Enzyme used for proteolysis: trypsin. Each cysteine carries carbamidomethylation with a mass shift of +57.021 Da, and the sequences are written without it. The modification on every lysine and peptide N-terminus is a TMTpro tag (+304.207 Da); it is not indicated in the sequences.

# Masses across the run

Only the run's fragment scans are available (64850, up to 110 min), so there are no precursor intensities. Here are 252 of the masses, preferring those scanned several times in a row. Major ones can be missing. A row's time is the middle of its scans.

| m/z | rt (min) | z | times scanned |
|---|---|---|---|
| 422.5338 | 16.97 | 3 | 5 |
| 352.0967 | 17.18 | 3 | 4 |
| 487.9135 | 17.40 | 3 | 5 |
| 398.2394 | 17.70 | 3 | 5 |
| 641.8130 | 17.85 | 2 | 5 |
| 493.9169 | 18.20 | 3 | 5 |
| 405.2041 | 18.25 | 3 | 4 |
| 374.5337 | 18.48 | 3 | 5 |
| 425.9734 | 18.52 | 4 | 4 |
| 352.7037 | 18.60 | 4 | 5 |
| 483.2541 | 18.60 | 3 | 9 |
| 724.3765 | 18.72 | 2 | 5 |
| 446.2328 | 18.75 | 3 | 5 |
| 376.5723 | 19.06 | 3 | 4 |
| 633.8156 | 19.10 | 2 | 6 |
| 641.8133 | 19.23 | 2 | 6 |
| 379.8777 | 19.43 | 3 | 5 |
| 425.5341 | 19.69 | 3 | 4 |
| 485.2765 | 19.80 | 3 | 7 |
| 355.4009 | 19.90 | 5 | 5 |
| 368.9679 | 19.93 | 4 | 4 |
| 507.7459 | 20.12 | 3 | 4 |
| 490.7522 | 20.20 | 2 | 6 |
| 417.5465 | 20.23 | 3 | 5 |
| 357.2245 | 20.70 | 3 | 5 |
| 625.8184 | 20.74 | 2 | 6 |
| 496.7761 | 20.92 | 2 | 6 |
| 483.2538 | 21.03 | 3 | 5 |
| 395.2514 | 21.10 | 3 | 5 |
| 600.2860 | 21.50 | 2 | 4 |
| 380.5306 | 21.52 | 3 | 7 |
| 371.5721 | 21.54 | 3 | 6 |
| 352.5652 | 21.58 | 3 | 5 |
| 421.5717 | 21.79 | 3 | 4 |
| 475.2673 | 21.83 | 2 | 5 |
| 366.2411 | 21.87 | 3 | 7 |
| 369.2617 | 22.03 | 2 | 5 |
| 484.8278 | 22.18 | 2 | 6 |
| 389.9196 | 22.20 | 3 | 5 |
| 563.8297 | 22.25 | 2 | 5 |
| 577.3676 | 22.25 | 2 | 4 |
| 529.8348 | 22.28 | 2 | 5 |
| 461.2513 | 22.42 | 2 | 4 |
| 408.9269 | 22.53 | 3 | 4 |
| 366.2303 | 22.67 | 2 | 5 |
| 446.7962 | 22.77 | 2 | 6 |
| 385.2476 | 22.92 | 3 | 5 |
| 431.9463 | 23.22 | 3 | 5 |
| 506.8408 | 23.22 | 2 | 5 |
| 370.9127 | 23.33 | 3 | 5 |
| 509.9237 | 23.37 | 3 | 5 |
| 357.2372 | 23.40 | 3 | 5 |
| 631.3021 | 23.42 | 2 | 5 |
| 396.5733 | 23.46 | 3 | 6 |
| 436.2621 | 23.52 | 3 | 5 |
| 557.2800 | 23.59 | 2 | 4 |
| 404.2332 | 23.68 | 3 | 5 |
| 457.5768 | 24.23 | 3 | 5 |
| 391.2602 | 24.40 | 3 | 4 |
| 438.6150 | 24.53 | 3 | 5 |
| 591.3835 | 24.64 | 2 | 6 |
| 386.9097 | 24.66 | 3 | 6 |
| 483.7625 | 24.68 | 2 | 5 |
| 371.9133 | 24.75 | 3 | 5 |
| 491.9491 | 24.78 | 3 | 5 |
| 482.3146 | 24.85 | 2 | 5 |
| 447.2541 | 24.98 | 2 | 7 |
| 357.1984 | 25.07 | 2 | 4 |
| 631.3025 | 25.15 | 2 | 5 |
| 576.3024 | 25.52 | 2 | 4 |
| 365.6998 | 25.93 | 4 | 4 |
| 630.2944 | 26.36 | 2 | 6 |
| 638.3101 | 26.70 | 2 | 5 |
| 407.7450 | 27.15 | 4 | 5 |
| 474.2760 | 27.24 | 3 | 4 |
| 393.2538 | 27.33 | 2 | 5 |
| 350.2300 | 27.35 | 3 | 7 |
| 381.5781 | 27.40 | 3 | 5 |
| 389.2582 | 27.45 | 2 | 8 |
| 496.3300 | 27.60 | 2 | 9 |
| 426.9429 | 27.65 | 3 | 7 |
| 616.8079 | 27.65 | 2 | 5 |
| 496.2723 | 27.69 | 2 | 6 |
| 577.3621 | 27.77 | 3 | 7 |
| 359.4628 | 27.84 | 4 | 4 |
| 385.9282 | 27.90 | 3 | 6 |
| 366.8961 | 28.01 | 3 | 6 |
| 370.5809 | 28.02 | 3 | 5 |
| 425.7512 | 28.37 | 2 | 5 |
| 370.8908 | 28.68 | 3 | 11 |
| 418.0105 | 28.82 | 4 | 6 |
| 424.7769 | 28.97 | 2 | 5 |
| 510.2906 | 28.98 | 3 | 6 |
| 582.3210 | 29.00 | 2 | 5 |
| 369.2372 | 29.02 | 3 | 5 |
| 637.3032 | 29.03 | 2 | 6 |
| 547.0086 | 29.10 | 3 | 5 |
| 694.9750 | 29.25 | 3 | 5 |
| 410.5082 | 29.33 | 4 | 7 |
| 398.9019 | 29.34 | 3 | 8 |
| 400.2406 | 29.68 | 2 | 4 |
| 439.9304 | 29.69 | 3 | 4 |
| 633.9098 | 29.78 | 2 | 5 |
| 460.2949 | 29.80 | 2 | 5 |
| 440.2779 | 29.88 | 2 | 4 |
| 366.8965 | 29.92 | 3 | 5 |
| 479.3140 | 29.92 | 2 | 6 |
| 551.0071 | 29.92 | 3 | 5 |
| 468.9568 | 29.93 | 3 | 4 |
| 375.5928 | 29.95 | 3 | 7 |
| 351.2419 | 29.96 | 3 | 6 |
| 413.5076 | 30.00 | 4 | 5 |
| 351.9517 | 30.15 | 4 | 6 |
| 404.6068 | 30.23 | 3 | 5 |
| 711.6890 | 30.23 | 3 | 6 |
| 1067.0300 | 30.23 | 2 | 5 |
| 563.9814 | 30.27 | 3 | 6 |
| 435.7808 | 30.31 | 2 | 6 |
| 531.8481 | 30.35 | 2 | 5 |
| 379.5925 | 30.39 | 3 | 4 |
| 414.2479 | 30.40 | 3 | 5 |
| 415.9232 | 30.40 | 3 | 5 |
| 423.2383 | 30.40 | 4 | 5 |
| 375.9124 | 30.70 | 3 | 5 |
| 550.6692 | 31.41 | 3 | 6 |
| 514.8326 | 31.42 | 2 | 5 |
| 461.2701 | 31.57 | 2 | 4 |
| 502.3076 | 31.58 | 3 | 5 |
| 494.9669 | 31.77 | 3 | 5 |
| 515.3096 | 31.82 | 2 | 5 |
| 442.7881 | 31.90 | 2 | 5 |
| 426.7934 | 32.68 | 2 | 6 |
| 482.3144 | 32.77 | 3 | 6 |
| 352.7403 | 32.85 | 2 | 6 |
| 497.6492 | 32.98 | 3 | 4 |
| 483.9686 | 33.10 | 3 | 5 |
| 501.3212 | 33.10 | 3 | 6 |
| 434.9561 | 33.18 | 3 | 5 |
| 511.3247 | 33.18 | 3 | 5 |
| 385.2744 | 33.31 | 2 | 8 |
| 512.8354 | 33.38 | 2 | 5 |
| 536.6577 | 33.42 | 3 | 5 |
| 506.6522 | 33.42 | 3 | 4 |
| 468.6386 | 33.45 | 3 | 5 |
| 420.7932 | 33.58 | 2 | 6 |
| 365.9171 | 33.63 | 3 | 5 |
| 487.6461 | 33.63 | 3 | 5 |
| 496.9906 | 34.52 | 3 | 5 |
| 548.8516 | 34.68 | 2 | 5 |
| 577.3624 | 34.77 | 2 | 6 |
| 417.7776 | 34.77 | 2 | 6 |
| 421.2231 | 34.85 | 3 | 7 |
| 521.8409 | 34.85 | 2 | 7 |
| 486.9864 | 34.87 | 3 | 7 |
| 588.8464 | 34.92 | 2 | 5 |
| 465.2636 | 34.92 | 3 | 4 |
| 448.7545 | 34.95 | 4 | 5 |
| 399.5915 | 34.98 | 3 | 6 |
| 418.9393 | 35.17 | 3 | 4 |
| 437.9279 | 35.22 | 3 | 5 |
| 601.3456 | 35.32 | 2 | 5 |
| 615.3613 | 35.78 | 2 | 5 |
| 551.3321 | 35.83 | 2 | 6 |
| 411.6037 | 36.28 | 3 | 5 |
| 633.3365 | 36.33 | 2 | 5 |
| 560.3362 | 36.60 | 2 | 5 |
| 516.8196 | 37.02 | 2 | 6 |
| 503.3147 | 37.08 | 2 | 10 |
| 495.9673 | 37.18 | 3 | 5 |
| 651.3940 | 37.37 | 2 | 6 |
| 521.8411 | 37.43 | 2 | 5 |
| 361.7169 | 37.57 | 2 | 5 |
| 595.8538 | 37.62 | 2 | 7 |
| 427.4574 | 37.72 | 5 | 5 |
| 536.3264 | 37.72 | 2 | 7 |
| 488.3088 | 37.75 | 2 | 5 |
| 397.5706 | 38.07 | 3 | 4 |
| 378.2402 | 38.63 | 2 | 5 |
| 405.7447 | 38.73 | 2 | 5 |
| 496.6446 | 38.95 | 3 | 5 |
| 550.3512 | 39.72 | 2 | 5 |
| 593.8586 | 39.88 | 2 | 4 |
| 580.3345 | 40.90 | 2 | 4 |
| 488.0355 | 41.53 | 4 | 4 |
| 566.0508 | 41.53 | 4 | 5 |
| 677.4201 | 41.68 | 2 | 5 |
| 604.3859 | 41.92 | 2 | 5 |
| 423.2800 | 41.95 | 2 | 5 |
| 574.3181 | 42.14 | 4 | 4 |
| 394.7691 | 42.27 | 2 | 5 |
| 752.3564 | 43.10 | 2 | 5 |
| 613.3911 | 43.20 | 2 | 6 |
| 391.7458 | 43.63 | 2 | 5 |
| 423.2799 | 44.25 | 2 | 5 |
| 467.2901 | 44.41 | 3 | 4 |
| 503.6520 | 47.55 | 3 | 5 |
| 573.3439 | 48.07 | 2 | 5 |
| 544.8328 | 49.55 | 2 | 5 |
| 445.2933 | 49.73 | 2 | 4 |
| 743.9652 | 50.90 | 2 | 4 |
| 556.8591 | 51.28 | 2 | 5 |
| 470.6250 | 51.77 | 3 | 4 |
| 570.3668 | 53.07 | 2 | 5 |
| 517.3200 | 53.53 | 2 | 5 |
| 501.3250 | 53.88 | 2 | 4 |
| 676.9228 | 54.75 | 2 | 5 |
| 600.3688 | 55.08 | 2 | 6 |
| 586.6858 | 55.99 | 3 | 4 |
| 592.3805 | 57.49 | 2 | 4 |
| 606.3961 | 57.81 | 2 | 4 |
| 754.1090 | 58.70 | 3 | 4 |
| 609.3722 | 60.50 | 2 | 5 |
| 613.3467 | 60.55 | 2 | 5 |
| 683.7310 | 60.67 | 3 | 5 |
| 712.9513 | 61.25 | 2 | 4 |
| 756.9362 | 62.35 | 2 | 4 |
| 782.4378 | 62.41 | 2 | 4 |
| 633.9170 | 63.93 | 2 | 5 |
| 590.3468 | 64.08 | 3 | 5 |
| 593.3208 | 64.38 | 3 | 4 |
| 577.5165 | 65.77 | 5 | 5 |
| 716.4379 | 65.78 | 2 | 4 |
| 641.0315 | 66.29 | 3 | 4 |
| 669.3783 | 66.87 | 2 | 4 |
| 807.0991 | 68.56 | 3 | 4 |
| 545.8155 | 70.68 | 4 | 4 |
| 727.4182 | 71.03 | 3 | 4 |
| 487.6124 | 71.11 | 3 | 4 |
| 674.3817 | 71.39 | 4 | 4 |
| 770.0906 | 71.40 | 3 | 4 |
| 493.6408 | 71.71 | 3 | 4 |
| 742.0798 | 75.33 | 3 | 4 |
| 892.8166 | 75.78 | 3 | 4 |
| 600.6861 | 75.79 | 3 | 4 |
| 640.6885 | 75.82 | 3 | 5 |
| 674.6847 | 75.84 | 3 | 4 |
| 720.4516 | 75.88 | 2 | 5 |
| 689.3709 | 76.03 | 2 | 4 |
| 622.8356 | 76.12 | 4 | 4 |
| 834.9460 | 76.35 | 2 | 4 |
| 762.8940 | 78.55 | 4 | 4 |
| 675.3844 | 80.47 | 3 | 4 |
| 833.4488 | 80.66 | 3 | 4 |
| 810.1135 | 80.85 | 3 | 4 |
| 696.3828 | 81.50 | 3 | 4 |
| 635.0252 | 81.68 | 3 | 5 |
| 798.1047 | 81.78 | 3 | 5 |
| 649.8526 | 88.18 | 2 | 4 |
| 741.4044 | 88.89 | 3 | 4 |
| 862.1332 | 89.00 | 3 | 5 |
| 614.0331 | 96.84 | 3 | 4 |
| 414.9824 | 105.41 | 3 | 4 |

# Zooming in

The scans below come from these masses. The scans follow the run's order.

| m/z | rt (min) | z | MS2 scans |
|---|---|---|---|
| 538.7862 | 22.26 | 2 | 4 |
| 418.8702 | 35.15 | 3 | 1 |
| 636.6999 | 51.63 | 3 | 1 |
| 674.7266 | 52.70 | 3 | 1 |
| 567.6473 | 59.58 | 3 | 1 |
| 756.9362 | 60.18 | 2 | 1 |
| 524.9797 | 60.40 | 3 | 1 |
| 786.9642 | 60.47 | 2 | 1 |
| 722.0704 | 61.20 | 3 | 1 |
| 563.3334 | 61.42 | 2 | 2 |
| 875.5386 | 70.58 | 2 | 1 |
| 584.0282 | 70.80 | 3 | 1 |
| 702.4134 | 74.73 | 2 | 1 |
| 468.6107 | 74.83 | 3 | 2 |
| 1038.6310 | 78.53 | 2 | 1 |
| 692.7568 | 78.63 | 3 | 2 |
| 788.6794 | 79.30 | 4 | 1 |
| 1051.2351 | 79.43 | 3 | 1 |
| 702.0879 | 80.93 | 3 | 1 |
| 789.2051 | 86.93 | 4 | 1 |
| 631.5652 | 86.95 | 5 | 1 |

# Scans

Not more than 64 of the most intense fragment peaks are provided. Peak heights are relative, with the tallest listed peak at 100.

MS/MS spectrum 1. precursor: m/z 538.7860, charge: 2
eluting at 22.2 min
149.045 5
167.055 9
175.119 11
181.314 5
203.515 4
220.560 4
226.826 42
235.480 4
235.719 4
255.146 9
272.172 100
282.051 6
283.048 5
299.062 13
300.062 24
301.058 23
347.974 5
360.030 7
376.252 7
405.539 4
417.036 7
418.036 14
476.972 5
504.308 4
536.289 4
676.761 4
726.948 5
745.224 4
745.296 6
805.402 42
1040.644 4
Top candidate: AQGEDPR
Estimated probability: 0.85
Close rivals: nothing close
Assigned peaks: [(175.119, "y1"), (255.146, "y2-NH3"), (272.172, "y2"), (376.252, "b1"), (504.308, "b2"), (805.402, "b5")]

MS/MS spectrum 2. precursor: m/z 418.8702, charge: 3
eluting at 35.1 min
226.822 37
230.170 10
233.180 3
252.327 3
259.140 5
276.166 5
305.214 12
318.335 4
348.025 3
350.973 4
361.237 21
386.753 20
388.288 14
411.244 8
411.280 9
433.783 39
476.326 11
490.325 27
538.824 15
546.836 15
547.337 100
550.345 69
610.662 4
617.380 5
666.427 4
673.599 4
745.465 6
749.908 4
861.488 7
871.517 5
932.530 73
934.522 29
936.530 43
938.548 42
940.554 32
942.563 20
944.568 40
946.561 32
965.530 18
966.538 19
Top candidate: unknown

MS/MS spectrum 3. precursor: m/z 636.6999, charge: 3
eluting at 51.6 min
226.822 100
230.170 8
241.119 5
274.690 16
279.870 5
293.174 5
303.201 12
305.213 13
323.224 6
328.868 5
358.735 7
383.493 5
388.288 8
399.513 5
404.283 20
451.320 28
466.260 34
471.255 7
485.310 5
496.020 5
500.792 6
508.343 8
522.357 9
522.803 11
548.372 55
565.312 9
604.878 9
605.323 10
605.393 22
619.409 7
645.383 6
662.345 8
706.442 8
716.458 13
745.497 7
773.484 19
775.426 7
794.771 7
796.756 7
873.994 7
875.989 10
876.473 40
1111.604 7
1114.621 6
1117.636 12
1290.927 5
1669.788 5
Top candidate: ANNGLM(ox)TLGPAPK
Estimated probability: 0.90
Close rivals: nothing close
Assigned peaks: [(274.690, "y2 2+"), (305.213, "intact tag"), (358.735, "y4 2+"), (451.320, "y1"), (485.310, "y7-H2O 2+"), (548.372, "y2"), (619.409, "y3"), (716.458, "y4"), (773.484, "y5")]

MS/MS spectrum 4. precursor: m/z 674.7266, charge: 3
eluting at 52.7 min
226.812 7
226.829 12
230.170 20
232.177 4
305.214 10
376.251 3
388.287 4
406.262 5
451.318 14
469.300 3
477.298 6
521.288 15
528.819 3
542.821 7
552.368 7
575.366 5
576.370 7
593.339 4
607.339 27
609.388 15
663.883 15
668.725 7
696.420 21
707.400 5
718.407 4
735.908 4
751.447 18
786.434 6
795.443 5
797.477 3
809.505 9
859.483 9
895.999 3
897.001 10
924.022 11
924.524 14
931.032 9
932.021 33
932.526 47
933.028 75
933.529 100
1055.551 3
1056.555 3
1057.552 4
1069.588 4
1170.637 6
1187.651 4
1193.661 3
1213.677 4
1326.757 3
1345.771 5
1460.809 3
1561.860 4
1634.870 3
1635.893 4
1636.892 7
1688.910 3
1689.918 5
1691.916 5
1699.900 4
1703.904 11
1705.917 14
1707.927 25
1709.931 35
Top candidate: TDKMELSGTK
Estimated probability: 0.99
Close rivals: nothing close
Assigned peaks: [(305.214, "intact tag"), (406.262, "b1"), (451.318, "y1"), (477.298, "b3 2+"), (521.288, "b2"), (542.821, "b4 2+"), (552.368, "y2"), (607.339, "b5 2+"), (609.388, "y3"), (663.883, "b6 2+"), (668.725, "precursor-H2O 3+"), (696.420, "y4"), (707.400, "b7 2+"), (735.908, "b8 2+"), (751.447, "y8 2+"), (786.434, "b9 2+"), (809.505, "y5"), (1069.588, "y7"), (1213.677, "b5"), (1326.757, "b6")]

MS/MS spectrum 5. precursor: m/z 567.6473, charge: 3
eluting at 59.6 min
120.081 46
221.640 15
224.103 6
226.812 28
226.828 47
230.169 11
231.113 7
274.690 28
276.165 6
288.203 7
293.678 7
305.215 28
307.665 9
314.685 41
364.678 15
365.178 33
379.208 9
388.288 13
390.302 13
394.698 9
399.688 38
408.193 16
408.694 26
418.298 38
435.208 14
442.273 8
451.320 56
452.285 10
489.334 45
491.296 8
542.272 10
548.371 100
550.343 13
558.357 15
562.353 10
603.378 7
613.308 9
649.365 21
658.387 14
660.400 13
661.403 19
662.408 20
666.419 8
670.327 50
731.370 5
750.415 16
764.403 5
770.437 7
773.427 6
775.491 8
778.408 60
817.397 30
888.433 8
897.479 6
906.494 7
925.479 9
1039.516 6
Top candidate: IACEFNNPK
Estimated probability: 0.99
Close rivals: nothing close
Assigned peaks: [(120.081, "imm(F)"), (274.690, "y2 2+"), (305.215, "intact tag"), (390.302, "a1"), (418.298, "b1"), (451.320, "y1"), (489.334, "b2"), (548.371, "y2"), (649.365, "b3"), (662.408, "y3"), (750.415, "a4"), (778.408, "b4"), (897.479, "a5"), (906.494, "y5-NH3"), (925.479, "b5"), (1039.516, "b6")]
Probable second peptide in the scan: HGDDSAFGAYFGR (3+, m/z 568.61): y3 379.208, y4 542.272, y5 613.308, y6 670.327, y7 817.397, y8 888.433

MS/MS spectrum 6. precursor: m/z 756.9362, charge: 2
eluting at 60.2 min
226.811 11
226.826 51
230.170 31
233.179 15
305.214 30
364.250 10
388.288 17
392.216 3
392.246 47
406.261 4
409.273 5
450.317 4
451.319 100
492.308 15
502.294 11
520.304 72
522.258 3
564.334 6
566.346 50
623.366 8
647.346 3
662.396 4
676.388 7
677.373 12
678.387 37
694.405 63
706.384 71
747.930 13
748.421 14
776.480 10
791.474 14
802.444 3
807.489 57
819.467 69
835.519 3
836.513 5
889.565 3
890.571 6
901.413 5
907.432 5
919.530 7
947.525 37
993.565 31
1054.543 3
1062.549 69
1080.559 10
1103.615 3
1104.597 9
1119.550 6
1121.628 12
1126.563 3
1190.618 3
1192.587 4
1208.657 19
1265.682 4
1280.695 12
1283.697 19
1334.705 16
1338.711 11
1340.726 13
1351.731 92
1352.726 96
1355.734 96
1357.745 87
Top candidate: SQWLQDK
Estimated probability: 0.99
Close rivals: nothing close
Assigned peaks: [(305.214, "intact tag"), (364.250, "a1"), (392.246, "b1"), (451.319, "y1"), (492.308, "a2"), (502.294, "b2-H2O"), (520.304, "b2"), (566.346, "y2"), (676.388, "y3-H2O"), (677.373, "y3-NH3"), (678.387, "a3"), (694.405, "y3"), (706.384, "b3"), (747.930, "precursor-H2O 2+"), (748.421, "precursor-NH3 2+"), (791.474, "a4"), (802.444, "b4-NH3"), (807.489, "y4"), (819.467, "b4"), (919.530, "a5"), (947.525, "b5"), (993.565, "y5"), (1062.549, "b6"), (1103.615, "y6-H2O"), (1104.597, "y6-NH3"), (1121.628, "y6")]
Probable second peptide in the scan: TGTIVIGDK (2+, m/z 756.47): b3 564.334, y3 623.366, b5 776.480, y5 835.519, b6 889.565

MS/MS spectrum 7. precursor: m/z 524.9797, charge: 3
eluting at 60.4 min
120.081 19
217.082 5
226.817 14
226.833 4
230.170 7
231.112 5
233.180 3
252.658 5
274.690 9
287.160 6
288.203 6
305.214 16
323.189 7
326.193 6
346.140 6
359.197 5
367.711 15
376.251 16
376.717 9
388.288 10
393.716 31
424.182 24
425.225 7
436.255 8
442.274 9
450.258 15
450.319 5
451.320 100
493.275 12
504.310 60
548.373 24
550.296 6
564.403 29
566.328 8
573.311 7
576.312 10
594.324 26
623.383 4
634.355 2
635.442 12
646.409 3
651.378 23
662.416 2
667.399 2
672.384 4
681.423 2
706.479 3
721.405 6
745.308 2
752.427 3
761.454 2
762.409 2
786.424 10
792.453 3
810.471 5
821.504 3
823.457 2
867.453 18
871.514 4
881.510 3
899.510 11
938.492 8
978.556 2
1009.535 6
Top candidate: AQFTDAAIK
Estimated probability: 0.99
Close rivals: nothing close
Assigned peaks: [(120.081, "imm(F)"), (217.082, "int(TD)"), (305.214, "intact tag"), (376.251, "b1"), (451.320, "y1"), (504.310, "b2"), (564.403, "y2"), (623.383, "a3"), (634.355, "b3-NH3"), (635.442, "y3"), (651.378, "b3"), (706.479, "y4"), (752.427, "b4"), (821.504, "y5"), (867.453, "b5"), (938.492, "b6"), (1009.535, "b7")]

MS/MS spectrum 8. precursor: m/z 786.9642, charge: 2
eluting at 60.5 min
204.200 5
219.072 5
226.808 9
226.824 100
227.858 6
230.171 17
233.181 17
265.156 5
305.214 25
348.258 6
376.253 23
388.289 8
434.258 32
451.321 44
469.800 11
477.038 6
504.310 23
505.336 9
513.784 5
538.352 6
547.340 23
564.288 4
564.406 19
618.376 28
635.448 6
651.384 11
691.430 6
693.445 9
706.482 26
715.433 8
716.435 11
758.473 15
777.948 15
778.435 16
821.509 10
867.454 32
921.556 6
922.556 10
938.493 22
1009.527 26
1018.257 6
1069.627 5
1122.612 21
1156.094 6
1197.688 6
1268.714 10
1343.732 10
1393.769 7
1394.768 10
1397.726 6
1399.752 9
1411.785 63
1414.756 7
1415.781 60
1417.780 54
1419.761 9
Same neutral mass as scan 7, at another charge and at about the same time. Recurring here: that scan's b5, b6, b7, y1, y2, y3, y4 and y5.
Top candidate: AQFTDAAIK
Estimated probability: 0.99
Close rivals: nothing close
Assigned peaks: [(305.214, "intact tag"), (348.258, "a1"), (376.253, "b1"), (451.321, "y1"), (504.310, "b2"), (564.406, "y2"), (635.448, "y3"), (651.384, "b3"), (706.482, "y4"), (821.509, "y5"), (867.454, "b5"), (922.556, "y6"), (938.493, "b6"), (1009.527, "b7"), (1069.627, "y7"), (1122.612, "b8"), (1197.688, "y8")]

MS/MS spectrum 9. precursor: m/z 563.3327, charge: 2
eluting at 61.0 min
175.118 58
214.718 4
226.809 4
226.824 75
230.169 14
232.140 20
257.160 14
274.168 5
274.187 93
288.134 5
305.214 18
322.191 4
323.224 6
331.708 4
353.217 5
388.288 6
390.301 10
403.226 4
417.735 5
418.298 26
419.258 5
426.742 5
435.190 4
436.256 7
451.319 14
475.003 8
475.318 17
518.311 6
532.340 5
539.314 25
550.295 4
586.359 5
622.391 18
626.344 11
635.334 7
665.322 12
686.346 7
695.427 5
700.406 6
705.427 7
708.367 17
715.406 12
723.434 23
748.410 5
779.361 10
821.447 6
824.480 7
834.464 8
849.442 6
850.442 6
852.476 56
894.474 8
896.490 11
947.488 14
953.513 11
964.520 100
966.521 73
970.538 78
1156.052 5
Top candidate: LGFTEVR
Estimated probability: 0.90
Close rivals: nothing close
Assigned peaks: [(175.118, "y1"), (257.160, "y2-NH3"), (274.187, "y2"), (305.214, "intact tag"), (390.301, "a1"), (403.226, "y3"), (418.298, "b1"), (475.318, "b2"), (622.391, "b3"), (705.427, "b4-H2O"), (708.367, "y6"), (723.434, "b4"), (824.480, "a5"), (834.464, "b5-H2O"), (852.476, "b5")]

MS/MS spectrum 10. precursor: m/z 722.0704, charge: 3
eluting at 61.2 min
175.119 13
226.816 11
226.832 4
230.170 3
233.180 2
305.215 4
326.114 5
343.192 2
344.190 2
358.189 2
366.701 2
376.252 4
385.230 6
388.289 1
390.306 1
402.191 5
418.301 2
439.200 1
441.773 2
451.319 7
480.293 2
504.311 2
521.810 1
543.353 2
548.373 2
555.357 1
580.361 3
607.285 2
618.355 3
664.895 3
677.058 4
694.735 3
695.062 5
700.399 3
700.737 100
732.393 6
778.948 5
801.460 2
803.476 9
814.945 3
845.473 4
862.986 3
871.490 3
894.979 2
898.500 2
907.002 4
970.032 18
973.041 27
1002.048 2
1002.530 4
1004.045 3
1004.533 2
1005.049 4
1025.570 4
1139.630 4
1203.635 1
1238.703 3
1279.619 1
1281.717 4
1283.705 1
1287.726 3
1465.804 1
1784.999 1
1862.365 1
Top candidate: AQNNIVNM(ox)RPYALALR
Estimated probability: 0.90
Close rivals: nothing close
Assigned peaks: [(175.119, "y1"), (305.215, "intact tag"), (376.252, "b1"), (480.293, "y8 2+"), (504.311, "b2"), (543.353, "y5"), (618.355, "b3"), (700.737, "precursor-CH4SO 3+"), (732.393, "b4"), (803.476, "y7"), (845.473, "b5"), (862.986, "y15-CH4SO 2+"), (894.979, "y15 2+"), (1203.635, "y10-NH3")]

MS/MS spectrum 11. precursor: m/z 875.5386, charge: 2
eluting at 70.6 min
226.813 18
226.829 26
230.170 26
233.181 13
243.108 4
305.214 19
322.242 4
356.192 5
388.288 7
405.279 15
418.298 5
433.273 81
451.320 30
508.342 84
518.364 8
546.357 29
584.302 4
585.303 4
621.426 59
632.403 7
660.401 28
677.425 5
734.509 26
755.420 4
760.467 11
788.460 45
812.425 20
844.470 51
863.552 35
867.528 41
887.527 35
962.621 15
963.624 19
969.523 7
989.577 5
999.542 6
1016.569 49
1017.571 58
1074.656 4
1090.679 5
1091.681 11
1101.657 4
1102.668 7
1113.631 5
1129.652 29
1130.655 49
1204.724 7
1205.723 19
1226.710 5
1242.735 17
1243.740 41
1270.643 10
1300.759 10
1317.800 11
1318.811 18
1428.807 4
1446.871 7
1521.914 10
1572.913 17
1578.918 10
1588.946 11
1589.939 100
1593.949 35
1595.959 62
Top candidate: QLNQVEILGK
Estimated probability: 0.99
Close rivals: nothing close
Assigned peaks: [(243.108, "int(NQ)"), (305.214, "intact tag"), (356.192, "int(LNQ)"), (405.279, "a1"), (433.273, "b1"), (451.320, "y1"), (508.342, "y2"), (518.364, "a2"), (546.357, "b2"), (621.426, "y3"), (632.403, "a3"), (660.401, "b3"), (734.509, "y4"), (760.467, "a4"), (788.460, "b4"), (863.552, "y5"), (887.527, "b5"), (962.621, "y6"), (999.542, "b6-NH3"), (1016.569, "b6"), (1017.571, "b6 iso1"), (1090.679, "y7"), (1101.657, "a7"), (1129.652, "b7"), (1204.724, "y8"), (1242.735, "b8"), (1317.800, "y9")]

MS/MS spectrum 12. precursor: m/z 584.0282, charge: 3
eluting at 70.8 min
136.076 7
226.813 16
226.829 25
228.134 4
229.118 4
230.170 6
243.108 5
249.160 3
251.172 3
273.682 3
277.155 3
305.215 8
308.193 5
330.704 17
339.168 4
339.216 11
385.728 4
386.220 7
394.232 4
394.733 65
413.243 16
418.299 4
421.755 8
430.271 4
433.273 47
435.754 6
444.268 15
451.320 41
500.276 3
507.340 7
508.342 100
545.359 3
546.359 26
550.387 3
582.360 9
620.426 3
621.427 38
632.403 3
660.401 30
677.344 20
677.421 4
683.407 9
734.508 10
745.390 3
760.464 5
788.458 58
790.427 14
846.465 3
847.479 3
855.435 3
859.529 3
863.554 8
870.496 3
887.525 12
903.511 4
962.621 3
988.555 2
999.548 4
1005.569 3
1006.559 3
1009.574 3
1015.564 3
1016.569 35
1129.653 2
The same neutral mass as scan 11, in a different charge state and at about the same time. Shared peaks include scan 11's b6, b7, y1, y2, y3, y4, y5 and y6.
Top candidate: QLNQVEILGK
Estimated probability: 0.99
Close rivals: nothing close
Assigned peaks: [(228.134, "int(LN)"), (229.118, "int(VE)"), (243.108, "int(NQ)"), (305.215, "intact tag"), (413.243, "int(EILG)"), (433.273, "b1"), (451.320, "y1"), (508.342, "y2"), (546.359, "b2"), (621.427, "y3"), (632.403, "a3"), (660.401, "b3"), (734.508, "y4"), (760.464, "a4"), (788.458, "b4"), (859.529, "a5"), (863.554, "y5"), (870.496, "b5-NH3"), (887.525, "b5"), (962.621, "y6"), (999.548, "b6-NH3"), (1016.569, "b6"), (1129.653, "b7")]

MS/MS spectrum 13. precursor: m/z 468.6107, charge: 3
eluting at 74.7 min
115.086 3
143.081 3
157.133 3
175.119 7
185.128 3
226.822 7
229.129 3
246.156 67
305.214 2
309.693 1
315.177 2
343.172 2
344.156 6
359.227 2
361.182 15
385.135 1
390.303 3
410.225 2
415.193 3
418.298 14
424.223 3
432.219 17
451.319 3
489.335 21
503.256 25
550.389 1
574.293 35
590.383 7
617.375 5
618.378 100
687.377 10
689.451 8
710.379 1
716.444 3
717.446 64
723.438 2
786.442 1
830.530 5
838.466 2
Top candidate: LAEVLAAAN(deam)AR
Estimated probability: 0.99
Close rivals: nothing close
Assigned peaks: [(115.086, "int(AA-CO)"), (143.081, "int(AA)"), (157.133, "int(LA-CO)"), (175.119, "y1"), (185.128, "int(LA)"), (229.129, "y2-NH3"), (246.156, "y2"), (305.214, "intact tag"), (343.172, "y3-H2O"), (344.156, "y3-NH3"), (361.182, "y3"), (390.303, "a1"), (415.193, "y4-NH3"), (418.298, "b1"), (432.219, "y4"), (489.335, "b2"), (503.256, "y5"), (574.293, "y6"), (590.383, "a3"), (618.378, "b3"), (687.377, "y7"), (689.451, "a4"), (717.446, "b4"), (786.442, "y8"), (830.530, "b5")]

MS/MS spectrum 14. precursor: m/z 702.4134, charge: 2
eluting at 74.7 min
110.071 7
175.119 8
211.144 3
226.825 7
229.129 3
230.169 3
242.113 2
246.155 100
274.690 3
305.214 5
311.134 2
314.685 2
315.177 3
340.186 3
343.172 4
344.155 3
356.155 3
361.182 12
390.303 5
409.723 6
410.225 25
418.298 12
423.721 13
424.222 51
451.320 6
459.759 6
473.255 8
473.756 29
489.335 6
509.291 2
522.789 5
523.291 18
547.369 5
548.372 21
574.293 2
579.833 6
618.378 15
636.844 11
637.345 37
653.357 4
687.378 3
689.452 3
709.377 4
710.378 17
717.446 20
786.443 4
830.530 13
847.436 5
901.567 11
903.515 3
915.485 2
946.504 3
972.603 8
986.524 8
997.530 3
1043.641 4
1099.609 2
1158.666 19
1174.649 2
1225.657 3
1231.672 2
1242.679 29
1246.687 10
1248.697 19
The same neutral mass as scan 13, in a different charge state and at about the same time. Shared peaks include that scan's b4, b5, y1, y2, y3, y6, y7 and y8.
Top candidate: LAEVLAAAN(deam)AR
Estimated probability: 0.99
Close rivals: nothing close
Assigned peaks: [(175.119, "y1"), (229.129, "y2-NH3"), (246.155, "y2"), (305.214, "intact tag"), (343.172, "y3-H2O"), (344.155, "y3-NH3"), (361.182, "y3"), (390.303, "a1"), (418.298, "b1"), (489.335, "b2"), (574.293, "y6"), (618.378, "b3"), (687.378, "y7"), (689.452, "a4"), (717.446, "b4"), (786.443, "y8"), (830.530, "b5"), (901.567, "b6"), (915.485, "y9"), (972.603, "b7"), (986.524, "y10"), (1043.641, "b8"), (1158.666, "b9")]

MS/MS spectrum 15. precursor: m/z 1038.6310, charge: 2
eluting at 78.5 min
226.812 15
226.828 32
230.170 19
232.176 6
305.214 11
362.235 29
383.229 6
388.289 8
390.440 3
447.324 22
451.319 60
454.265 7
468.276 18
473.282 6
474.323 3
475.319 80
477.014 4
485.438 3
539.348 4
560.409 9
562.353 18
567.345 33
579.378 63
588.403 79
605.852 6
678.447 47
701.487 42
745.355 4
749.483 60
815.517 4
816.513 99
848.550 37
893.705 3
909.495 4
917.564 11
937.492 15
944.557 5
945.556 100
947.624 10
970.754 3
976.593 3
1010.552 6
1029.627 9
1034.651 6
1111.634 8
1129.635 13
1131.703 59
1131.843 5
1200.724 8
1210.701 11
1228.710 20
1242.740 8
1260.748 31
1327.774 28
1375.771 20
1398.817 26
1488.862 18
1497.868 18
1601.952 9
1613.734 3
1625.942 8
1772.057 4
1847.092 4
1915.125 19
Top candidate: GIILDEPSVVAVQK
Estimated probability: 0.99
Close rivals: nothing close
Assigned peaks: [(305.214, "intact tag"), (362.235, "b1"), (383.229, "int(PSVV)"), (447.324, "a2"), (451.319, "y1"), (454.265, "int(PSVVA)"), (475.319, "b2"), (560.409, "a3"), (562.353, "y2-NH3"), (579.378, "y2"), (588.403, "b3"), (678.447, "y3"), (701.487, "b4"), (749.483, "y4"), (816.513, "b5"), (848.550, "y5"), (917.564, "a6"), (945.556, "b6"), (947.624, "y6"), (1029.627, "precursor-H2O 2+"), (1034.651, "y7"), (1111.634, "b8-H2O"), (1129.635, "b8"), (1131.703, "y8"), (1210.701, "b9-H2O"), (1228.710, "b9"), (1242.740, "y9-H2O"), (1260.748, "y9"), (1327.774, "b10"), (1375.771, "y10"), (1398.817, "b11"), (1488.862, "y11"), (1601.952, "y12"), (1625.942, "b13")]

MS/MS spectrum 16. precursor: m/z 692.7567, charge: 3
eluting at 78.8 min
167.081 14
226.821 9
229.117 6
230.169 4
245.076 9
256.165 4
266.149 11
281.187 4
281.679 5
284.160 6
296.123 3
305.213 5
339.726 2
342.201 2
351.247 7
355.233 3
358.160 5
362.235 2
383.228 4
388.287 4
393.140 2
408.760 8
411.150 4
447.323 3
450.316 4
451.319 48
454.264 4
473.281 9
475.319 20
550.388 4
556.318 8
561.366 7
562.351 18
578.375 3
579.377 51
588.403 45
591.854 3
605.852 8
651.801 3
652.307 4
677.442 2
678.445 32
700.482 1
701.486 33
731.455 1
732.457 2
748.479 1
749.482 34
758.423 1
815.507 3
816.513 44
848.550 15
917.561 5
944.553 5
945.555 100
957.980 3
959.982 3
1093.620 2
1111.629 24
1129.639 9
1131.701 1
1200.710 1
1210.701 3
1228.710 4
The same neutral mass as scan 15, in a different charge state and at about the same time. The peaks in common include scan 15's b8, b9, y1, y2, y3, y4, y5 and y8.
Top candidate: GIILDEPSVVAVQK
Estimated probability: 0.99
Close rivals: nothing close
Assigned peaks: [(229.117, "int(LD)"), (245.076, "int(DE)"), (266.149, "int(PSV-H2O)"), (281.679, "y2-NH3 2+"), (284.160, "int(PSV)"), (305.213, "intact tag"), (339.726, "y3 2+"), (342.201, "int(ILD)"), (358.160, "int(LDE)"), (362.235, "b1"), (383.228, "int(PSVV)"), (447.323, "a2"), (451.319, "y1"), (454.264, "int(PSVVA)"), (475.319, "b2"), (561.366, "y2-H2O"), (562.351, "y2-NH3"), (579.377, "y2"), (588.403, "b3"), (678.445, "y3"), (701.486, "b4"), (732.457, "y4-NH3"), (749.482, "y4"), (816.513, "b5"), (848.550, "y5"), (917.561, "a6"), (945.555, "b6"), (1111.629, "b8-H2O"), (1129.639, "b8"), (1131.701, "y8"), (1200.710, "a9"), (1210.701, "b9-H2O"), (1228.710, "b9")]

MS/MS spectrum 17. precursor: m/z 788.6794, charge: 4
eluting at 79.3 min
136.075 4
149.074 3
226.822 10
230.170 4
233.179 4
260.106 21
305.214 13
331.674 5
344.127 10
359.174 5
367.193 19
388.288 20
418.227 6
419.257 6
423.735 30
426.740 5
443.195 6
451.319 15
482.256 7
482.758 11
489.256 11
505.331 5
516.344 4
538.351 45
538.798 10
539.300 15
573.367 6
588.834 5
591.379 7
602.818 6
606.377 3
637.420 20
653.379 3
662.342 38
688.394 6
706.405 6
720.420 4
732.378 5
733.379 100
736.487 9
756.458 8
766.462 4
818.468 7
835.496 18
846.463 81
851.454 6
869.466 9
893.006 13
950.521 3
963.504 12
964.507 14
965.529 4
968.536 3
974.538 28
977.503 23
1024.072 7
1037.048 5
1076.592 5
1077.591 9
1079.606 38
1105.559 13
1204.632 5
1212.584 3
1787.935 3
Top candidate: NAGDAIMQVYDGTKPMDVVSK
Estimated probability: 0.99
Close rivals: nothing close
Assigned peaks: [(136.075, "imm(Y)"), (260.106, "int(MQ)"), (305.214, "intact tag"), (344.127, "int(PMD)"), (359.174, "int(MQV)"), (419.257, "b1"), (443.195, "int(PMDV)"), (451.319, "y1"), (538.351, "y2"), (573.367, "int(GTK-H2O)"), (591.379, "int(GTK)"), (637.420, "y3"), (662.342, "b4"), (706.405, "int(DGTK)"), (733.379, "b5"), (736.487, "y4"), (756.458, "y8 2+"), (818.468, "a6"), (835.496, "y10 2+"), (846.463, "b6"), (893.006, "y11 2+"), (965.529, "y6-NH3"), (974.538, "y12 2+"), (977.503, "b7"), (1024.072, "y13 2+"), (1037.048, "b14 2+"), (1079.606, "y7"), (1105.559, "b8"), (1204.632, "b9")]

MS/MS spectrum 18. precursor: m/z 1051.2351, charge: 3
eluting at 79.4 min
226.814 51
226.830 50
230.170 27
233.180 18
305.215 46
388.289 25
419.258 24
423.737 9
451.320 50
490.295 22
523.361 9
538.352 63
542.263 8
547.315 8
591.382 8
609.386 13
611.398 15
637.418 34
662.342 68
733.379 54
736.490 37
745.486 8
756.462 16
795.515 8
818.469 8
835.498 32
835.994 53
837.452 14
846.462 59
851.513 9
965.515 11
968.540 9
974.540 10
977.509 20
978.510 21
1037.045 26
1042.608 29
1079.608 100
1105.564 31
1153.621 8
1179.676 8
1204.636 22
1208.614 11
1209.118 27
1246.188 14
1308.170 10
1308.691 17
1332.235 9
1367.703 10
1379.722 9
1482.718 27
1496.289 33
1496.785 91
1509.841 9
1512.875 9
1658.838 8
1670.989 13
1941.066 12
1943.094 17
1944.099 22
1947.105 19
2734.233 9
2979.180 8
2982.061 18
The same neutral mass as scan 17, at another charge and at about the same time. Shared peaks include that scan's y1, y2, y3, y4, y7, y8 2+, y10 2+ and y12 2+.
Top candidate: NAGDAIMQVYDGTKPMDVVSK
Estimated probability: 0.99
Close rivals: nothing close
Assigned peaks: [(305.215, "intact tag"), (419.258, "b1"), (451.320, "y1"), (490.295, "b2"), (538.352, "y2"), (542.263, "int(PMDVV)"), (547.315, "b3"), (591.382, "int(GTK)"), (637.418, "y3"), (662.342, "b4"), (733.379, "b5"), (736.490, "y4"), (756.462, "y8 2+"), (818.469, "a6"), (835.498, "y10 2+"), (835.994, "y10 2+ iso1"), (846.462, "b6"), (851.513, "y5"), (965.515, "y6-NH3"), (974.540, "y12 2+"), (977.509, "b7"), (978.510, "b7 iso1"), (1037.045, "b14 2+"), (1079.608, "y7"), (1105.564, "b8"), (1153.621, "y15 2+"), (1204.636, "b9"), (1208.614, "b17 2+"), (1209.118, "b17 2+ iso1"), (1367.703, "b10"), (1482.718, "b11")]

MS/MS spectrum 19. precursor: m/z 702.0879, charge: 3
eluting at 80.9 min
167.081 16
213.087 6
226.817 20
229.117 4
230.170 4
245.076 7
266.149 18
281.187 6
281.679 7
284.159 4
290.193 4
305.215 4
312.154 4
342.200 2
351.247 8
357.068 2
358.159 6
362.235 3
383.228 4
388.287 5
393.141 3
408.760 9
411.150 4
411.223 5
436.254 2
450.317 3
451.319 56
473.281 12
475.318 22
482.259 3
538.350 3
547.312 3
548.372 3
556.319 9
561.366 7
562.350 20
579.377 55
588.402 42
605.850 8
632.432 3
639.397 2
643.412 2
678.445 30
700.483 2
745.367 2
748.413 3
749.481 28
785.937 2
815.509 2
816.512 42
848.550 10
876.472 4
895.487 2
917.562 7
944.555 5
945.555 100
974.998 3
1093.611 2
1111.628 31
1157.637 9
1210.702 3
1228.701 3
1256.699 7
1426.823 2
Against scan 16, the neutral mass is about 27.99 Da heavier. Recurring here: that scan's b3, b5, b6, y1, y2, y3, y4 and y5. Shifted by that mass: that scan's b8 to 1157.637, b9 to 1256.699.
Top candidate: GIILDEPS(fo)VVAVQK
Estimated probability: 0.85
Close rivals: nothing close
Assigned peaks: [(213.087, "int(PS(fo))"), (229.117, "int(LD)"), (245.076, "int(DE)"), (281.679, "y2-NH3 2+"), (290.193, "y2 2+"), (305.215, "intact tag"), (312.154, "int(PS(fo)V)"), (342.200, "int(ILD)"), (358.159, "int(LDE)"), (362.235, "b1"), (411.223, "int(PS(fo)VV)"), (451.319, "y1"), (475.318, "b2"), (482.259, "int(PS(fo)VVA)"), (561.366, "y2-H2O"), (562.350, "y2-NH3"), (579.377, "y2"), (588.402, "b3"), (678.445, "y3"), (749.481, "y4"), (816.512, "b5"), (848.550, "y5"), (917.562, "a6"), (945.555, "b6"), (1157.637, "b8"), (1228.701, "a9"), (1256.699, "b9")]

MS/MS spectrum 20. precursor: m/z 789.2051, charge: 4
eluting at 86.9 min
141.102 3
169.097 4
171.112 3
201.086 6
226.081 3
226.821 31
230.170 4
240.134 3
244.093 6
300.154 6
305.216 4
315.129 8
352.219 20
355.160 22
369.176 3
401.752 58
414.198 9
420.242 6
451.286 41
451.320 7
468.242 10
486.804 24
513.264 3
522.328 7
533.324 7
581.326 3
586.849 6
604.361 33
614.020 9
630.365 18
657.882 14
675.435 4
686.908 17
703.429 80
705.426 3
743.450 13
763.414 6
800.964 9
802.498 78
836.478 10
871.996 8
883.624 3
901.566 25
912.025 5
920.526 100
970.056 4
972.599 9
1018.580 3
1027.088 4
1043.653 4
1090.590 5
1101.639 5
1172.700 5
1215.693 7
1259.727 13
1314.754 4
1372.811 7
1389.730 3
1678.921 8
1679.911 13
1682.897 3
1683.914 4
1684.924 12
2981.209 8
Top candidate: DIAVVVAENVPAADILSECKK
Estimated probability: 0.99
Close rivals: nothing close
Assigned peaks: [(141.102, "int(PA-CO)"), (169.097, "int(PA)"), (171.112, "int(AV)"), (201.086, "int(AE)"), (226.081, "int(EN-H2O)"), (240.134, "int(PAA)"), (244.093, "int(EN)"), (300.154, "int(VAE)"), (305.216, "intact tag"), (315.129, "int(AEN)"), (355.160, "int(PAAD)"), (414.198, "int(VAEN)"), (420.242, "b1"), (451.320, "y1"), (468.242, "int(PAADI)"), (522.328, "y3 2+"), (533.324, "b2"), (581.326, "int(PAADIL)"), (586.849, "y4 2+"), (604.361, "b3"), (614.020, "y11 3+"), (630.365, "y5 2+"), (675.435, "a4"), (686.908, "y6 2+"), (703.429, "b4"), (743.450, "y7 2+"), (800.964, "y8 2+"), (802.498, "b5"), (836.478, "y9 2+"), (871.996, "y10 2+"), (883.624, "y2"), (901.566, "b6"), (920.526, "y11 2+"), (970.056, "y12 2+"), (972.599, "b7"), (1018.580, "y13-NH3 2+"), (1027.088, "y13 2+"), (1043.653, "y3"), (1101.639, "b8"), (1172.700, "y4"), (1215.693, "b9"), (1259.727, "y5"), (1314.754, "b10"), (1372.811, "y6")]

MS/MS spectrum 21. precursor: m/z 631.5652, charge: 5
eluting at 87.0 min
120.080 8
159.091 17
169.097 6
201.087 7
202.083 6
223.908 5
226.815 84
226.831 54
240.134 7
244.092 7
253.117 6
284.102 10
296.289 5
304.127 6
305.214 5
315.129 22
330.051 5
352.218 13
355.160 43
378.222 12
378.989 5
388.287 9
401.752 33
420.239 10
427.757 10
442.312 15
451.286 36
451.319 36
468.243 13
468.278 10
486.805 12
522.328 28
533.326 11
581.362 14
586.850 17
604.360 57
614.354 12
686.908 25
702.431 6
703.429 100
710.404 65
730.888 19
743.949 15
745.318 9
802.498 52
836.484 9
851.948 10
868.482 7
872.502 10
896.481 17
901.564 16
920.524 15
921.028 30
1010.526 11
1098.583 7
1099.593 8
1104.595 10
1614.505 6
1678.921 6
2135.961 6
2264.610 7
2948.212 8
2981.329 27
Same neutral mass as scan 20, at another charge and at about the same time. The peaks in common include that scan's b5, b6, y1, y3 2+, y4 2+, y6 2+, y9 2+ and y11 2+.
Top candidate: DIAVVVAENVPAADILSECKK
Estimated probability: 0.99
Close rivals: nothing close
Assigned peaks: [(240.134, "int(PAA)"), (305.214, "intact tag"), (315.129, "int(AEN)"), (355.160, "int(PAAD)"), (420.239, "b1"), (442.312, "y2 2+"), (451.319, "y1"), (468.243, "int(PAADI)"), (522.328, "y3 2+"), (533.326, "b2"), (586.850, "y4 2+"), (604.360, "b3"), (686.908, "y6 2+"), (703.429, "b4"), (802.498, "b5"), (836.484, "y9 2+"), (901.564, "b6"), (920.524, "y11 2+"), (921.028, "y11 2+ iso1")]

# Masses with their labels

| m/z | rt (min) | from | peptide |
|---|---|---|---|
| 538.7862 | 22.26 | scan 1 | AQGEDPR |
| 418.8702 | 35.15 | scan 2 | unknown |
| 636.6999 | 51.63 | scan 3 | ANNGLM(ox)TLGPAPK |
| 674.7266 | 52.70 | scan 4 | TDKMELSGTK |
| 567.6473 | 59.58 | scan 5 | IACEFNNPK |
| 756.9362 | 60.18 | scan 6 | SQWLQDK |
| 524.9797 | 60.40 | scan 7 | AQFTDAAIK |
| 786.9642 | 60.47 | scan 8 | AQFTDAAIK |
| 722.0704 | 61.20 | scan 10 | AQNNIVNM(ox)RPYALALR |
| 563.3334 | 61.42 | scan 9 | LGFTEVR |
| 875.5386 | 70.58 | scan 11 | QLNQVEILGK |
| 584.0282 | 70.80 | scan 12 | QLNQVEILGK |
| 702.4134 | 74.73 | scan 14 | LAEVLAAAN(deam)AR |
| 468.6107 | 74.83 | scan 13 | LAEVLAAAN(deam)AR |
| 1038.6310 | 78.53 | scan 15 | GIILDEPSVVAVQK |
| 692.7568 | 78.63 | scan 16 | GIILDEPSVVAVQK |
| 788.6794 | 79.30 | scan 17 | NAGDAIMQVYDGTKPMDVVSK |
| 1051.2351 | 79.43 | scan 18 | NAGDAIMQVYDGTKPMDVVSK |
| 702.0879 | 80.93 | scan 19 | GIILDEPS(fo)VVAVQK |
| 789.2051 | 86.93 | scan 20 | DIAVVVAENVPAADILSECKK |
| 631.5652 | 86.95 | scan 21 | DIAVVVAENVPAADILSECKK |